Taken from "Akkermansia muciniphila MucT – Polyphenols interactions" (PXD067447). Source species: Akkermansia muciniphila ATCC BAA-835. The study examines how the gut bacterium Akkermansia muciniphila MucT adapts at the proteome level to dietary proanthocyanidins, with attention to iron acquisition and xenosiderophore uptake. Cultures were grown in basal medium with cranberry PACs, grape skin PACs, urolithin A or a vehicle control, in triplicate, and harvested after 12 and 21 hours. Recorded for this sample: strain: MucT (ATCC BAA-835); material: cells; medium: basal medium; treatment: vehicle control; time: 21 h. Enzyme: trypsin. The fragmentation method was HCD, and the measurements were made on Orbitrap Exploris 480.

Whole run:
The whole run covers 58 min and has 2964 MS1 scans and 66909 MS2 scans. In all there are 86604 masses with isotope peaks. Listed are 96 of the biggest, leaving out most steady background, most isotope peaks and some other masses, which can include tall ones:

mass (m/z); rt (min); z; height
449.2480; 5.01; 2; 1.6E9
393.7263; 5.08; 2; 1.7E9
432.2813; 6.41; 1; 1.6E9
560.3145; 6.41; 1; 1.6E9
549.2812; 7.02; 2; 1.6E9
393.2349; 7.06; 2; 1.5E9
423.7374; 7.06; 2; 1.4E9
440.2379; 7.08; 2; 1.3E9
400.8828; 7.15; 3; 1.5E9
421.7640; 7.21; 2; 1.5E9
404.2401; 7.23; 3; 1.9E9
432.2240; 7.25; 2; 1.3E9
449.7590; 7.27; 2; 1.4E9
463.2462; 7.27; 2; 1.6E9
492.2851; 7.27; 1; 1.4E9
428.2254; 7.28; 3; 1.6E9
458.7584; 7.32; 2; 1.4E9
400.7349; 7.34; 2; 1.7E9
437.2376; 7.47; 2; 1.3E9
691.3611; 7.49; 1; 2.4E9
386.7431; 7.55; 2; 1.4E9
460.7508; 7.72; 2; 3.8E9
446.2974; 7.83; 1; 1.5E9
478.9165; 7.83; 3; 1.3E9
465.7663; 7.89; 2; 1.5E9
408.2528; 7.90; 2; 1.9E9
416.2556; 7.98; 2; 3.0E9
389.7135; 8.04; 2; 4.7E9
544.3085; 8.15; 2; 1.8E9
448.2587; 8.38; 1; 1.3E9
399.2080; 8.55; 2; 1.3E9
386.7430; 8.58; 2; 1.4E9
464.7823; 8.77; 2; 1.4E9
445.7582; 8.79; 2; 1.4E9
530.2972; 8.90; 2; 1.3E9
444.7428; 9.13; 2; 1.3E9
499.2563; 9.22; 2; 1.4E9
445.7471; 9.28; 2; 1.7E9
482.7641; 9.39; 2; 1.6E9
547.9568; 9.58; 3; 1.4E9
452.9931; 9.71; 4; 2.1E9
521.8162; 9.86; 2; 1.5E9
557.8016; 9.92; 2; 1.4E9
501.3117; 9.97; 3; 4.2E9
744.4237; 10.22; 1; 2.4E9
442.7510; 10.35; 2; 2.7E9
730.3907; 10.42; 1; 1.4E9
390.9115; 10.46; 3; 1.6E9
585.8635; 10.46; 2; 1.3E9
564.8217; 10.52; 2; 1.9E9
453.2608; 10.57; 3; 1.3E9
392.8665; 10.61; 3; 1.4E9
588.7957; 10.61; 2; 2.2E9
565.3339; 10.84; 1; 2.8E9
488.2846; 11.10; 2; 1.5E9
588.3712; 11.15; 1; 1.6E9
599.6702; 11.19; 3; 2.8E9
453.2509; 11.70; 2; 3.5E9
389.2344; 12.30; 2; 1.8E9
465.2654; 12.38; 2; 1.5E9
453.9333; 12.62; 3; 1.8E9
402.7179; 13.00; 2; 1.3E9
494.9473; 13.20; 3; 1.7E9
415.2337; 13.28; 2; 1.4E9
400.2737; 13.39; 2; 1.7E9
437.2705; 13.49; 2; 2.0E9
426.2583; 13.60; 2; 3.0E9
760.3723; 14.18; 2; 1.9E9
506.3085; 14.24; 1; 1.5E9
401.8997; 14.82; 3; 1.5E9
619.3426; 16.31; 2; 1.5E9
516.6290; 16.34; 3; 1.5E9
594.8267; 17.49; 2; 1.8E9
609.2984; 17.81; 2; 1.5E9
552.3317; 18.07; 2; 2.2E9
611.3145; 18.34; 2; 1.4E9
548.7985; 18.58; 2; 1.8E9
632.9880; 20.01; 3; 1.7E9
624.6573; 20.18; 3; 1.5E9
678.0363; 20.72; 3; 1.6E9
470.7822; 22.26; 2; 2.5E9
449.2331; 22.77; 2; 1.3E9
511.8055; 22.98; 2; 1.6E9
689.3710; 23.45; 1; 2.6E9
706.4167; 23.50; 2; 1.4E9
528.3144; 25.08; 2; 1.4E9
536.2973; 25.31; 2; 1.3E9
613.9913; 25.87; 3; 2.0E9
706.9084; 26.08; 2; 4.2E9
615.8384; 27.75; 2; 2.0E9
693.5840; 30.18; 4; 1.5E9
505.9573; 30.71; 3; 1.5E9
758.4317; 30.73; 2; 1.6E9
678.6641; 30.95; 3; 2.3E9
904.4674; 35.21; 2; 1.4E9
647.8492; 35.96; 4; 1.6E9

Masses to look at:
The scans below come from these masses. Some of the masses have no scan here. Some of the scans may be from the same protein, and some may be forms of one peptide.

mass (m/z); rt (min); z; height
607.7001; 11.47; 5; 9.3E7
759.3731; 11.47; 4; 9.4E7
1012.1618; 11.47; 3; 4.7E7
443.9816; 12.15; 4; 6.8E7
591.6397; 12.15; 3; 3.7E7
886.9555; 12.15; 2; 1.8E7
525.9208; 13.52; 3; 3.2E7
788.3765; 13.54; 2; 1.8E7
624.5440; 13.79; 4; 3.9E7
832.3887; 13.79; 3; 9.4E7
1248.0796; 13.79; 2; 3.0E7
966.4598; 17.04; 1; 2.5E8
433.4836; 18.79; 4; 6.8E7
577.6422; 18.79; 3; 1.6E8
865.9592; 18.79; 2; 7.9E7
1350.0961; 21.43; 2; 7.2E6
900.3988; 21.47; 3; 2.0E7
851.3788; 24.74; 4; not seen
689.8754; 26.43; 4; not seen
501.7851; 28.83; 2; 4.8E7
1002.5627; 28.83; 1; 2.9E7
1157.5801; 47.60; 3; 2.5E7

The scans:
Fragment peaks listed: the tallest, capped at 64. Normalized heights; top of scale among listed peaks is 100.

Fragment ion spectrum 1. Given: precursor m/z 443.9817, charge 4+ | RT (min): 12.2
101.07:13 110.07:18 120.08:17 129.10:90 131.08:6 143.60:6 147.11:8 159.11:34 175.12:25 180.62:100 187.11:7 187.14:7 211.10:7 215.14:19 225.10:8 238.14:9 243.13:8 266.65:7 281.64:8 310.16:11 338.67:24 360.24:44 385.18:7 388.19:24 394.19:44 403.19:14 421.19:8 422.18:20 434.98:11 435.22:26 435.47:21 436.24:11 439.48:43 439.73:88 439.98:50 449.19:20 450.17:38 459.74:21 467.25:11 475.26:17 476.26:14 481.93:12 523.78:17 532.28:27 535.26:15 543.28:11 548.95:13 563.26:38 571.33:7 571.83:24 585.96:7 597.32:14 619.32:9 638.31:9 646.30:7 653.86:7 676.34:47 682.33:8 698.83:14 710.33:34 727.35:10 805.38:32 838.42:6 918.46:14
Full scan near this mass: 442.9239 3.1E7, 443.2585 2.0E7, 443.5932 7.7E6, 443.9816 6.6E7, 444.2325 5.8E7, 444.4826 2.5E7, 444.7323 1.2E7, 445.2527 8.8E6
Identified fragments:
- y1, 175.12
- y3, 360.24
- y3^2+, 180.62
- y4, 475.26
- y4^2+, 238.14
- y5, 532.28
- y5^2+, 266.65
- y6, 619.32
- y6^2+, 310.16
- y7, 676.34
- y7^2+, 338.67
- y8, 805.38
- y8^2+, 403.19
- y9, 918.46
- y9^2+, 459.74
- y10^2+, 523.78
- y11^2+, 597.32
- y12^2+, 653.86
- y12^3+, 436.24
- y13^3+, 481.93
- y15^3+, 548.95
- b6, 727.35
- y2-NH3^2+, 143.60
- y8-H2O^2+, 394.19
- b4-H2O, 449.19
- b4-NH3, 450.17
- b4-H2O^2+, 225.10
- b5-NH3, 563.26
- b5-H2O^2+, 281.64
- b6-NH3, 710.33
- b7-NH3, 838.42
- b8-NH3^2+, 476.26
- b13-NH3^2+, 698.83
- a1, 101.07
- parent-H2O^4+, 439.48
- parent-NH3^4+, 439.73
- LE-CO internal, 215.14
- LE internal, 243.13
- Imm-H, 110.07
- Imm-F, 120.08
- parent-NH3^4+ M+1, 439.98
Proposed peptide: QSNHLFKLEGSGDGKR
Conf.: almost certain
Other contenders: -
Protein: Glycoside hydrolase family 2 sugar binding (Amuc_0290, B2UMS6)

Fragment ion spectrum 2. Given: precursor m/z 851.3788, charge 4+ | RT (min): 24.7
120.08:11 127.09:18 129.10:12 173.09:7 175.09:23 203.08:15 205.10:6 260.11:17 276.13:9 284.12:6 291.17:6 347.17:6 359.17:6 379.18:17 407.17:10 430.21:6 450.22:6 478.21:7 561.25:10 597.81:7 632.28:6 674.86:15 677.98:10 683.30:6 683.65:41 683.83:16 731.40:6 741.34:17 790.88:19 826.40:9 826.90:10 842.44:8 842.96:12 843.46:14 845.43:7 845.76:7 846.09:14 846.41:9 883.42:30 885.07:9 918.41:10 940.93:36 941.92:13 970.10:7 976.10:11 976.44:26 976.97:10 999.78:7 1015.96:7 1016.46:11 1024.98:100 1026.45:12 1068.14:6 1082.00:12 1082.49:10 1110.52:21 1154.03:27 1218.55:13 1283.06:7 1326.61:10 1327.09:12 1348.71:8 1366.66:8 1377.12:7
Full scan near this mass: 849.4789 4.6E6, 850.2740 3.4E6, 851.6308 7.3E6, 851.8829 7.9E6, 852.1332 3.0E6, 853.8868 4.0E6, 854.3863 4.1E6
Identified fragments:
- y3, 291.17
- y11^2+, 597.81
- y13, 1366.66
- y13^2+, 683.83
- y14^2+, 741.34
- y15^2+, 790.88
- y16^2+, 826.40
- y17^2+, 883.42
- y18^2+, 940.93
- y19^2+, 976.44
- y20^2+, 1024.98
- y20^3+, 683.65
- y21^2+, 1082.00
- y22^2+, 1110.52
- y23^2+, 1154.03
- y24^2+, 1218.55
- y25^2+, 1283.06
- y27^2+, 1377.12
- y27^3+, 918.41
- b2, 203.08
- b3, 260.11
- b4, 407.17
- b5, 478.21
- y1-H2O, 129.10
- y4-NH3^2+, 173.09
- y20-H2O^2+, 1015.96
- y20-NH3^2+, 1016.46
- b6-H2O, 561.25
- b7-H2O, 632.28
- a2, 175.09
- a4, 379.18
- a5, 450.22
- GF internal, 205.10
- GFA internal, 276.13
- PAD internal, 284.12
- Imm-F, 120.08
- y16^2+ M+1, 826.90
Proposed peptide: AMGFATATSEESGNPADNAVDGDKSTRWCAASGK
Conf.: almost certain
Other contenders: -
Protein: Glycoside hydrolase family 2 sugar binding (Amuc_0290, B2UMS6)

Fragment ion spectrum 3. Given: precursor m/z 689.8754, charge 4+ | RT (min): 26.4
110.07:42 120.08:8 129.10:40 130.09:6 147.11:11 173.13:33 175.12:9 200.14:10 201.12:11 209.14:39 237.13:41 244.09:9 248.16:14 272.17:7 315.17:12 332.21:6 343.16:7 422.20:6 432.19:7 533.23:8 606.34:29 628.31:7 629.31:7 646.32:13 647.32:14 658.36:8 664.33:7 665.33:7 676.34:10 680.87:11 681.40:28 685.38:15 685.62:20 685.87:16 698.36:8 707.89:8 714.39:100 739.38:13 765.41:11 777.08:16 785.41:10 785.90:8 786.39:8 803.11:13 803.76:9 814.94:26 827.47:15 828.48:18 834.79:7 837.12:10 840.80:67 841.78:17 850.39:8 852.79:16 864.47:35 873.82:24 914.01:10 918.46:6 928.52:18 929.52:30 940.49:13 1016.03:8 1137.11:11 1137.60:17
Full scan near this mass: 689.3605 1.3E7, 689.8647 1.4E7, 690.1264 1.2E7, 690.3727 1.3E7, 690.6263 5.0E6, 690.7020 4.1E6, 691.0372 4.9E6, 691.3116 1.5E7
Compared with scan 1, this peptide measures about 983.57 Da heavier. Recurring here: scan 1's y1, y7 and y9.
Identified fragments:
- y1, 175.12
- y7, 676.34
- y9, 918.46
- y19^3+, 739.38
- y20^3+, 777.08
- y22^3+, 852.79
- b2, 201.12
- b3, 315.17
- a2, 173.13
- Imm-H, 110.07
- Imm-F, 120.08
Proposed peptide: TVNILWEKQSNHLFKLEGSGDGKR
Conf.: highly likely
Other contenders: -
Protein: Glycoside hydrolase family 2 sugar binding (Amuc_0290, B2UMS6)

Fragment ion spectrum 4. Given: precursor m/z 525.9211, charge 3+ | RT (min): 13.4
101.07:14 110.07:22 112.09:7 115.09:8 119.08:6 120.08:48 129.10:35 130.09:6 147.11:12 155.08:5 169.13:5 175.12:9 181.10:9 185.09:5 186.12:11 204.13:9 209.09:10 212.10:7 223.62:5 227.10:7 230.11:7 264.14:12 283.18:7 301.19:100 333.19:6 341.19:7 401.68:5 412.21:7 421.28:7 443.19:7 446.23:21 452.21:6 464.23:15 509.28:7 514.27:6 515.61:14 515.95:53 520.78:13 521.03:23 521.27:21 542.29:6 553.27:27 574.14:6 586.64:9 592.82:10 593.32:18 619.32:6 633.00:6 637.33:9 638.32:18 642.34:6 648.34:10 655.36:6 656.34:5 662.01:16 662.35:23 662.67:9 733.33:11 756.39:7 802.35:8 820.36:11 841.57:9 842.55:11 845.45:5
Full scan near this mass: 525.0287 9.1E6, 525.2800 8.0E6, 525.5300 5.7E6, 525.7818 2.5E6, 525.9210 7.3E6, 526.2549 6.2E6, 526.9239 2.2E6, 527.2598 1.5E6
Identified fragments:
- y1, 147.11
- y2, 204.13
- y3, 301.19
- y5^2+, 264.14
- y7, 756.39
- b3, 333.19
- b4, 464.23
- b7, 733.33
- b8, 820.36
- y1-H2O, 129.10
- y1-NH3, 130.09
- y2-H2O, 186.12
- y3-H2O, 283.18
- y5-H2O, 509.28
- y6-H2O, 637.33
- y6-NH3, 638.32
- b8-H2O, 802.35
- b8-H2O^2+, 401.68
- b9-H2O^2+, 452.21
- Imm-Q, 101.07
- Imm-F, 120.08
Proposed peptide: FGKMPDGSTQPEPGK
Conf.: almost certain
Other contenders: -
Protein: Glycoside hydrolase family 2 sugar binding (Amuc_0290, B2UMS6)

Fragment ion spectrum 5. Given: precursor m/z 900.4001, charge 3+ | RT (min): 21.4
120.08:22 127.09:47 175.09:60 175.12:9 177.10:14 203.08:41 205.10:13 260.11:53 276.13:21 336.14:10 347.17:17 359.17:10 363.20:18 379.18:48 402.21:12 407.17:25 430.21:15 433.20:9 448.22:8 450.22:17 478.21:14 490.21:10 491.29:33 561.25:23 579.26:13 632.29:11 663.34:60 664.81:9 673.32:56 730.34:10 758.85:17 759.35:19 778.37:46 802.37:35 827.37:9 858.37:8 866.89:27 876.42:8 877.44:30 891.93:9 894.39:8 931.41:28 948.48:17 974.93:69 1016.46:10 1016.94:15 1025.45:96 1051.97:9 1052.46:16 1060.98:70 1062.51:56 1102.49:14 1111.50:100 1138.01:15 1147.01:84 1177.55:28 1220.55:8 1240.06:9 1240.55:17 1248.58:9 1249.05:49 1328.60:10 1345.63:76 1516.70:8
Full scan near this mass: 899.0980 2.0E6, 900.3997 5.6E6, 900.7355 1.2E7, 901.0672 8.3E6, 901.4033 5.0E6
Relative to scan 2, this peptide measures about 703.31 Da lighter. Recurring here: that scan's b2, b3, b4 and b5. Shifted by that mass, divided by the ion's charge: scan 2's y13 to 663.34 (y6 here), y20^2+ to 673.32 (y13^2+ here), y21^2+ to 730.34 (y14^2+ here), y22^2+ to 758.85 (y15^2+ here), y23^2+ to 802.37 (y16^2+ here).
Identified fragments:
- y1, 175.12
- y3, 363.20
- y4, 491.29
- y6, 663.34
- y7, 778.37
- y8, 877.44
- y9, 948.48
- y10, 1062.51
- y11, 1177.55
- y12, 1248.58
- y13, 1345.63
- y13^2+, 673.32
- y14^2+, 730.34
- y15, 1516.70
- y15^2+, 758.85
- y16^2+, 802.37
- y17^2+, 866.89
- y18^2+, 931.41
- y19^2+, 974.93
- y20^2+, 1025.45
- y21^2+, 1060.98
- y22^2+, 1111.50
- y23^2+, 1147.01
- y24^2+, 1220.55
- y25^2+, 1249.05
- b2, 203.08
- b3, 260.11
- b4, 407.17
- b5, 478.21
- b6, 579.26
- y13-NH3, 1328.60
- y13-NH3^2+, 664.81
- y17-NH3^2+, 858.37
- y20-H2O^2+, 1016.46
- y20-NH3^2+, 1016.94
- y21-H2O^2+, 1051.97
- y21-NH3^2+, 1052.46
- y22-H2O^2+, 1102.49
- y23-H2O^2+, 1138.01
- y25-H2O^2+, 1240.06
- y25-NH3^2+, 1240.55
- b6-H2O, 561.25
- b7-H2O, 632.29
- a2, 175.09
- a4, 379.18
- a5, 450.22
- parent-H2O^3+, 894.39
- GF-CO internal, 177.10
- GF internal, 205.10
- GFA internal, 276.13
- MGF internal, 336.14
- Imm-F, 120.08
- y15^2+ M+1, 759.35
Proposed peptide: AMGFATATSEESGNPADNAVDGDKSTR
Conf.: almost certain
Other contenders: -
Protein: Glycoside hydrolase family 2 sugar binding (Amuc_0290, B2UMS6)

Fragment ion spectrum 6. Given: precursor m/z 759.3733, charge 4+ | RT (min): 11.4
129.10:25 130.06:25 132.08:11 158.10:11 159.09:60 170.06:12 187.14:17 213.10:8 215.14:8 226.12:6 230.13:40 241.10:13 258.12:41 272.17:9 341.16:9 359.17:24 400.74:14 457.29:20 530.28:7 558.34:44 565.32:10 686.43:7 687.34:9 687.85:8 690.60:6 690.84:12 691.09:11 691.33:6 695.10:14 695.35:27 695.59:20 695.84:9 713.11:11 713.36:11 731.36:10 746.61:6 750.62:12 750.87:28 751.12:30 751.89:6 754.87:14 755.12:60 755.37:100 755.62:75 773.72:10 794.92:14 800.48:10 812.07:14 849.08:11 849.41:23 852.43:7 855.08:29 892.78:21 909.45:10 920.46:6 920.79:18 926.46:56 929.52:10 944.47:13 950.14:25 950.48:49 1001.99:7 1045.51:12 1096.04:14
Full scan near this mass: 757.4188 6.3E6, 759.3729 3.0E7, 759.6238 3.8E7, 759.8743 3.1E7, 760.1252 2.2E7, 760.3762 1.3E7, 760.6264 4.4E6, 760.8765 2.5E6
Identified fragments:
- y2, 272.17
- y4, 457.29
- y5, 558.34
- y6, 686.43
- y7, 800.48
- y7^2+, 400.74
- y8, 929.52
- y10^2+, 565.32
- y14^2+, 794.92
- y14^3+, 530.28
- y15^2+, 852.43
- y16^2+, 909.45
- y18^2+, 1001.99
- y19^2+, 1045.51
- y20^2+, 1096.04
- y21^3+, 773.72
- y22^3+, 812.07
- y23^3+, 855.08
- y24^3+, 892.78
- y25^3+, 926.46
- y26^3+, 950.14
- b2, 258.12
- b3, 359.17
- b3-H2O, 341.16
- a2, 230.13
- parent-H2O^4+, 754.87
- parent-NH3^4+, 755.12
- TI-CO internal, 187.14
- TI internal, 215.14
- Imm-W, 159.09
- parent-NH3^4+ M+1, 755.37
- parent-NH3^4+ M+2, 755.62
- y26^3+ M+1, 950.48
Proposed peptide: WATIEDKTSGQNDSKEDTVENKTGKPR
Conf.: almost certain
Other contenders: -
Protein: Glycoside hydrolase family 2 sugar binding (Amuc_0290, B2UMS6)

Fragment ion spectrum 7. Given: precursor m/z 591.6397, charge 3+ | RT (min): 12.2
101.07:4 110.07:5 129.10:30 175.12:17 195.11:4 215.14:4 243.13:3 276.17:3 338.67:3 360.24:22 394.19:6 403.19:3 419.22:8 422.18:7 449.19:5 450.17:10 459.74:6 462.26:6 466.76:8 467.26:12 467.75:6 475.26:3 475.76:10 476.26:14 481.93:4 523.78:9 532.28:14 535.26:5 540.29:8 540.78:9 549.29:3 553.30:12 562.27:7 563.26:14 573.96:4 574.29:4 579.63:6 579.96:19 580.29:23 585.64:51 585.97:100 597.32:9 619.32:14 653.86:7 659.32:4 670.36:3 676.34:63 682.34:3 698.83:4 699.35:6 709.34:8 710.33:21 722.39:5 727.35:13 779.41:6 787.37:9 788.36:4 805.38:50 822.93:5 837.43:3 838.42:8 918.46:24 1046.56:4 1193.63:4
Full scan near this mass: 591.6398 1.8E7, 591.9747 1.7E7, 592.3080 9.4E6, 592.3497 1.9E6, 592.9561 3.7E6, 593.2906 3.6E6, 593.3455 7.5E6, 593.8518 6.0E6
The same neutral mass as scan 1, at another charge and at about the same time. Shared peaks include scan 1's y8, y8^2+, y9, y9^2+, y10^2+, y11^2+, y12^2+ and y13^3+.
Identified fragments:
- y1, 175.12
- y3, 360.24
- y4, 475.26
- y5, 532.28
- y6, 619.32
- y7, 676.34
- y7^2+, 338.67
- y8, 805.38
- y8^2+, 403.19
- y9, 918.46
- y9^2+, 459.74
- y10, 1046.56
- y10^2+, 523.78
- y11, 1193.63
- y11^2+, 597.32
- y12^2+, 653.86
- y13^2+, 722.39
- y13^3+, 481.93
- y14^2+, 779.41
- y15^2+, 822.93
- b6, 727.35
- b9^2+, 549.29
- y8-H2O, 787.37
- y8-H2O^2+, 394.19
- b4-H2O, 449.19
- b4-NH3, 450.17
- b5-H2O, 562.27
- b5-NH3, 563.26
- b6-H2O, 709.34
- b6-NH3, 710.33
- b7-H2O, 837.43
- b7-NH3, 838.42
- b7-H2O^2+, 419.22
- b8-H2O^2+, 475.76
- b8-NH3^2+, 476.26
- b9-H2O^2+, 540.29
- b9-NH3^2+, 540.78
- b13-NH3^2+, 698.83
- a1, 101.07
- parent-H2O^3+, 585.64
- parent-NH3^3+, 585.97
- LE-CO internal, 215.14
- LE internal, 243.13
- FK internal, 276.17
- Imm-H, 110.07
Proposed peptide: QSNHLFKLEGSGDGKR
Conf.: almost certain
Other contenders: -
Protein: Glycoside hydrolase family 2 sugar binding (Amuc_0290, B2UMS6)

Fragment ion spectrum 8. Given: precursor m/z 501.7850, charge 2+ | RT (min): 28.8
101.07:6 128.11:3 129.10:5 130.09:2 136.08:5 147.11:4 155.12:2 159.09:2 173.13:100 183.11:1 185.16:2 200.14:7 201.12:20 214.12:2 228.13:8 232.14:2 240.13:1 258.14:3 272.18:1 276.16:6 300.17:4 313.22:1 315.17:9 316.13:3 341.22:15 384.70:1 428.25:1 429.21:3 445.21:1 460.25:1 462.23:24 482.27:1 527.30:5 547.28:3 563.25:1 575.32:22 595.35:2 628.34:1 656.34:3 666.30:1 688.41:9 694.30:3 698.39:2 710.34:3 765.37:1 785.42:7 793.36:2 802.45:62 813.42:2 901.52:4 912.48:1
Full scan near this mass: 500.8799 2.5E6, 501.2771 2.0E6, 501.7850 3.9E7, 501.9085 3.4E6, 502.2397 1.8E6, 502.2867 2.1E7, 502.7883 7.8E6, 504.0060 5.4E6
Identified fragments:
- y1, 147.11
- y2, 276.16
- y3, 462.23
- y4, 575.32
- y5, 688.41
- y6, 802.45
- y7, 901.52
- b2, 201.12
- b3, 315.17
- b4, 428.25
- y1-H2O, 129.10
- y1-NH3, 130.09
- y2-H2O, 258.14
- y3-NH3, 445.21
- y6-NH3, 785.42
- b2-H2O, 183.11
- a2, 173.13
- NI-CO internal, 200.14
- VN internal, 214.12
- NI internal, 228.13
- LW-CO internal, 272.18
- LW internal, 300.17
- WE internal, 316.13
- NIL internal, 341.22
- LWE internal, 429.21
- NILW internal, 527.30
- Imm-W, 159.09
Proposed peptide: TVNILWEK
Conf.: almost certain
Other contenders: -
Protein: Glycoside hydrolase family 2 sugar binding (Amuc_0290, B2UMS6)
Likely co-fragmented peptide: GRFDSMVYSLDGR, 3+, precursor 501.57. Ions: y2 232.14, y4 460.25, y5 547.28, b6 694.30, y6 710.34, b7 793.36

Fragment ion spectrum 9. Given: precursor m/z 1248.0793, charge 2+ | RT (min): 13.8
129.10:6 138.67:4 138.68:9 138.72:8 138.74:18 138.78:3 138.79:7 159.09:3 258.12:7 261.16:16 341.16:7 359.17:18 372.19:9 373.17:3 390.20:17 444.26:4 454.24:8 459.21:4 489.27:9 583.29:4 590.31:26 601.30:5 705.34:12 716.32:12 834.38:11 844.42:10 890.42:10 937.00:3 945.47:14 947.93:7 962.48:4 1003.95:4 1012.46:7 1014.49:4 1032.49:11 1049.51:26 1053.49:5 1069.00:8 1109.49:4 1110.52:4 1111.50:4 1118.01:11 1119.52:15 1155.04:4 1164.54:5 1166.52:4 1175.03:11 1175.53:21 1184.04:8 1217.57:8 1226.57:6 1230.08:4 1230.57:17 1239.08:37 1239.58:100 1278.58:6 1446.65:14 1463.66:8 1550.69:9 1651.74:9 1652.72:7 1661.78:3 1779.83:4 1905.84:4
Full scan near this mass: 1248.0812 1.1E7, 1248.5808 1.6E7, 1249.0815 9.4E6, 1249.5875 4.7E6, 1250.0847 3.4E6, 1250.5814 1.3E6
Relative to scan 6, the neutral mass is about 539.32 Da lighter. Recurring here: that scan's b2 and b3. Shifted by that mass: that scan's y7 to 261.16 (y2 here), y8 to 390.20 (y3 here).
Identified fragments:
- y2, 261.16
- y3, 390.20
- y4, 489.27
- y5, 590.31
- y6, 705.34
- y7, 834.38
- y8, 962.48
- y9, 1049.51
- y10, 1164.54
- y11, 1278.58
- y13, 1463.66
- y14, 1550.69
- y15, 1651.74
- y16, 1779.83
- y16^2+, 890.42
- y17^2+, 947.93
- y18^2+, 1012.46
- y19^2+, 1069.00
- y20^2+, 1119.52
- y21^2+, 1155.04
- b2, 258.12
- b3, 359.17
- b5, 601.30
- b6, 716.32
- b7, 844.42
- b8, 945.47
- b9, 1032.49
- b11, 1217.57
- b13, 1446.65
- b15, 1661.78
- b17, 1905.84
- b18^2+, 1003.95
- b19^2+, 1053.49
- b20^2+, 1118.01
- b21^2+, 1175.03
- y1-H2O, 129.10
- y3-H2O, 372.19
- y3-NH3, 373.17
- y20-H2O^2+, 1110.52
- b3-H2O, 341.16
- b4-H2O, 454.24
- b5-H2O, 583.29
- b9-H2O, 1014.49
- b20-NH3^2+, 1109.49
- b21-NH3^2+, 1166.52
- parent-H2O^2+, 1239.08
- parent-NH3^2+, 1239.58
- TIED internal, 459.21
- Imm-W, 159.09
- b21^2+ M+1, 1175.53
Proposed peptide: WATIEDKTSGQNDSKEDTVENK
Conf.: almost certain
Other contenders: -
Protein: Glycoside hydrolase family 2 sugar binding (Amuc_0290, B2UMS6)

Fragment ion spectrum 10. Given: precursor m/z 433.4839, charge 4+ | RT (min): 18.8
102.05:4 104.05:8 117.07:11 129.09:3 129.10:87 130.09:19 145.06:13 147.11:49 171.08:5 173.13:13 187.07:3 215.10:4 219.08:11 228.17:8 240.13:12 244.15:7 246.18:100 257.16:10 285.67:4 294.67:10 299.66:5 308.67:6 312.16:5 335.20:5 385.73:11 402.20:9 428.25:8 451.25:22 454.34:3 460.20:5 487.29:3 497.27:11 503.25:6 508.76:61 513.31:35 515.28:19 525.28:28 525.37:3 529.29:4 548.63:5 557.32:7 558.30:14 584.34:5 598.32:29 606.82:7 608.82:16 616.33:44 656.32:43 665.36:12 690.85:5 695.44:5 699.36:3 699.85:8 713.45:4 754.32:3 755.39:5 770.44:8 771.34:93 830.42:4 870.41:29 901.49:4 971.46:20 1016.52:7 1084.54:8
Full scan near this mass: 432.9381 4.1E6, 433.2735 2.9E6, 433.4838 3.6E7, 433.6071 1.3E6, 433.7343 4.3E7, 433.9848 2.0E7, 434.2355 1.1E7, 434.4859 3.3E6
Identified fragments:
- y1, 147.11
- y2, 246.18
- y5, 557.32
- y7^2+, 385.73
- y8, 901.49
- y8^2+, 451.25
- y9, 1016.52
- y9^2+, 508.76
- y10^2+, 558.30
- y11^2+, 608.82
- y12^2+, 665.36
- y15^3+, 548.63
- b2, 145.06
- b4, 402.20
- b5, 515.28
- b6, 616.33
- b6^2+, 308.67
- b8, 830.42
- y1-H2O, 129.10
- y1-NH3, 130.09
- y2-H2O, 228.17
- b5-H2O, 497.27
- b6-H2O, 598.32
- b6-H2O^2+, 299.66
- a2, 117.07
- a5, 487.29
- GE internal, 187.07
- VD internal, 215.10
- PVD internal, 312.16
- GEKI internal, 428.25
- DMGR internal, 460.20
- Imm-E, 102.05
- Imm-M, 104.05
Proposed peptide: SGEKITVDMGRPVDVK
Conf.: almost certain
Other contenders: -
Protein: Glycoside hydrolase family 2 sugar binding (Amuc_0290, B2UMS6)

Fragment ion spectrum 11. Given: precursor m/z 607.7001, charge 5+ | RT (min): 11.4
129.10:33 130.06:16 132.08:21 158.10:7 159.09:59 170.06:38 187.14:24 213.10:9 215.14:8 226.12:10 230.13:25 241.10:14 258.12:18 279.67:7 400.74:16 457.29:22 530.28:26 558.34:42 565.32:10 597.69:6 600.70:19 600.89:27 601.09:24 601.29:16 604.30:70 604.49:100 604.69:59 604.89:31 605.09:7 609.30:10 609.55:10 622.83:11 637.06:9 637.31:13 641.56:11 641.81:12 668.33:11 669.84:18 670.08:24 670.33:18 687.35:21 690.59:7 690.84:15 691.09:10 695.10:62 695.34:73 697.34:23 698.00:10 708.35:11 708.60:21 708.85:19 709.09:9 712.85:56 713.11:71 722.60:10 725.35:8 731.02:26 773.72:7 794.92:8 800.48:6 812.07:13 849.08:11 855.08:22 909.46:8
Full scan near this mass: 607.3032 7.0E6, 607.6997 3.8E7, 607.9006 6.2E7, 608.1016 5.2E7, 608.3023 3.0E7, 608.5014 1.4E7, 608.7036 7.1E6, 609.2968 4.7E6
Same neutral mass as scan 6, in a different charge state and at about the same time. The peaks in common include that scan's y7^2+, y10^2+, y14^2+, y14^3+, y16^2+, y21^3+, y22^3+ and y23^3+.
Identified fragments:
- y4, 457.29
- y5, 558.34
- y5^2+, 279.67
- y7, 800.48
- y7^2+, 400.74
- y10^2+, 565.32
- y11^2+, 622.83
- y12^2+, 687.35
- y14^2+, 794.92
- y14^3+, 530.28
- y16^2+, 909.46
- y18^3+, 668.33
- y19^3+, 697.34
- y20^3+, 731.02
- y21^3+, 773.72
- y22^3+, 812.07
- y23^3+, 855.08
- b2, 258.12
- b5, 601.29
- b11^2+, 609.30
- a2, 230.13
- parent-NH3^5+, 604.30
- Imm-W, 159.09
- parent-NH3^5+ M+1, 604.49
- parent-NH3^5+ M+2, 604.69
- parent-NH3^5+ M+3, 604.89
Proposed peptide: WATIEDKTSGQNDSKEDTVENKTGKPR
Conf.: almost certain
Other contenders: -
Protein: Glycoside hydrolase family 2 sugar binding (Amuc_0290, B2UMS6)

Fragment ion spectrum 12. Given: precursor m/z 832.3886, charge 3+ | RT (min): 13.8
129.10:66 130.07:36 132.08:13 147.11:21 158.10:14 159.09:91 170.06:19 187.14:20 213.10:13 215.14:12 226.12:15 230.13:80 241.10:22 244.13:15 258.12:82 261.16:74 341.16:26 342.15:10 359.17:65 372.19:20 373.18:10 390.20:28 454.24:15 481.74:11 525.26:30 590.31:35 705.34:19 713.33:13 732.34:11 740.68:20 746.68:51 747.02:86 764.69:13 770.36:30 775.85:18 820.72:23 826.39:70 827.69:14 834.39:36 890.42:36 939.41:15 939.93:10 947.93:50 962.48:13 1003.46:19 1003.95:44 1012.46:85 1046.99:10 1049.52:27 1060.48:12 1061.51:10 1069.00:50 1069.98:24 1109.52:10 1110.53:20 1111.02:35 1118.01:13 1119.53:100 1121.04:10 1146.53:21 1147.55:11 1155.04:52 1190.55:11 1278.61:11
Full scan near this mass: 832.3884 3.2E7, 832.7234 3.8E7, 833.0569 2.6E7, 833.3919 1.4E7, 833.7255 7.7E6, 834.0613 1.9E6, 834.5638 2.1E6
The same neutral mass as scan 9, in a different charge state and at about the same time. The peaks in common include scan 9's y8, y9, y16^2+, y17^2+, y18^2+, y19^2+, y20^2+ and y21^2+.
Identified fragments:
- y1, 147.11
- y2, 261.16
- y3, 390.20
- y5, 590.31
- y6, 705.34
- y7, 834.39
- y8, 962.48
- y8^2+, 481.74
- y9, 1049.52
- y9^2+, 525.26
- y13^2+, 732.34
- y14^2+, 775.85
- y16^2+, 890.42
- y17^2+, 947.93
- y18^2+, 1012.46
- y19^2+, 1069.00
- y20^2+, 1119.53
- y20^3+, 746.68
- y21^2+, 1155.04
- y21^3+, 770.36
- b2, 258.12
- b3, 359.17
- b18^2+, 1003.95
- b20^2+, 1118.01
- y1-H2O, 129.10
- y2-NH3, 244.13
- y3-H2O, 372.19
- y3-NH3, 373.18
- y10-H2O, 1146.53
- y17-NH3^2+, 939.41
- y18-H2O^2+, 1003.46
- y19-NH3^2+, 1060.48
- y20-H2O^2+, 1110.53
- y20-NH3^2+, 1111.02
- b3-H2O, 341.16
- b4-H2O, 454.24
- a2, 230.13
- TI-CO internal, 187.14
- TI internal, 215.14
- Imm-W, 159.09
- y20^3+ M+1, 747.02
Proposed peptide: WATIEDKTSGQNDSKEDTVENK
Conf.: almost certain
Other contenders: -
Protein: Glycoside hydrolase family 2 sugar binding (Amuc_0290, B2UMS6)

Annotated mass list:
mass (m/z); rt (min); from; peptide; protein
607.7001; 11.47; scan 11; WATIEDKTSGQNDSKEDTVENKTGKPR; Glycoside hydrolase family 2 sugar binding (B2UMS6)
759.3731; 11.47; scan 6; WATIEDKTSGQNDSKEDTVENKTGKPR; Glycoside hydrolase family 2 sugar binding (B2UMS6)
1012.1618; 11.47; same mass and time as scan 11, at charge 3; WATIEDKTSGQNDSKEDTVENKTGKPR; Glycoside hydrolase family 2 sugar binding (B2UMS6)
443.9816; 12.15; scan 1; QSNHLFKLEGSGDGKR; Glycoside hydrolase family 2 sugar binding (B2UMS6)
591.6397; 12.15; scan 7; QSNHLFKLEGSGDGKR; Glycoside hydrolase family 2 sugar binding (B2UMS6)
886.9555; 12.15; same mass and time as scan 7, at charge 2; QSNHLFKLEGSGDGKR; Glycoside hydrolase family 2 sugar binding (B2UMS6)
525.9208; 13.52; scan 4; FGKMPDGSTQPEPGK; Glycoside hydrolase family 2 sugar binding (B2UMS6)
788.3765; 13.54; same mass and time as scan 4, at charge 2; FGKMPDGSTQPEPGK; Glycoside hydrolase family 2 sugar binding (B2UMS6)
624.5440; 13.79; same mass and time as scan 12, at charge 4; WATIEDKTSGQNDSKEDTVENK; Glycoside hydrolase family 2 sugar binding (B2UMS6)
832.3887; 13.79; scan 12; WATIEDKTSGQNDSKEDTVENK; Glycoside hydrolase family 2 sugar binding (B2UMS6)
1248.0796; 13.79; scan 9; WATIEDKTSGQNDSKEDTVENK; Glycoside hydrolase family 2 sugar binding (B2UMS6)
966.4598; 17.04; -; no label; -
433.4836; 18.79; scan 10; SGEKITVDMGRPVDVK; Glycoside hydrolase family 2 sugar binding (B2UMS6)
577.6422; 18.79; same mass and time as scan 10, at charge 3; SGEKITVDMGRPVDVK; Glycoside hydrolase family 2 sugar binding (B2UMS6)
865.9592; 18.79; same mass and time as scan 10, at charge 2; SGEKITVDMGRPVDVK; Glycoside hydrolase family 2 sugar binding (B2UMS6)
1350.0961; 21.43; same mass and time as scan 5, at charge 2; AMGFATATSEESGNPADNAVDGDKSTR; Glycoside hydrolase family 2 sugar binding (B2UMS6)
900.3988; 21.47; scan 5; AMGFATATSEESGNPADNAVDGDKSTR; Glycoside hydrolase family 2 sugar binding (B2UMS6)
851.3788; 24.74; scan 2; AMGFATATSEESGNPADNAVDGDKSTRWCAASGK; Glycoside hydrolase family 2 sugar binding (B2UMS6)
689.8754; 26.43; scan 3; TVNILWEKQSNHLFKLEGSGDGKR; Glycoside hydrolase family 2 sugar binding (B2UMS6)
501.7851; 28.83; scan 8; TVNILWEK; Glycoside hydrolase family 2 sugar binding (B2UMS6)
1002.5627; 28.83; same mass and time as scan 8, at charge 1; TVNILWEK; Glycoside hydrolase family 2 sugar binding (B2UMS6)
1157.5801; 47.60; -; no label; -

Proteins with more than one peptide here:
- Scans 1, 2, 3, 4, 5, 6, 7, 8, 9, 10, 11 and 12: 9 peptides of Glycoside hydrolase family 2 sugar binding (Amuc_0290, B2UMS6). These scans cover residues 42-157 of its 986 residues.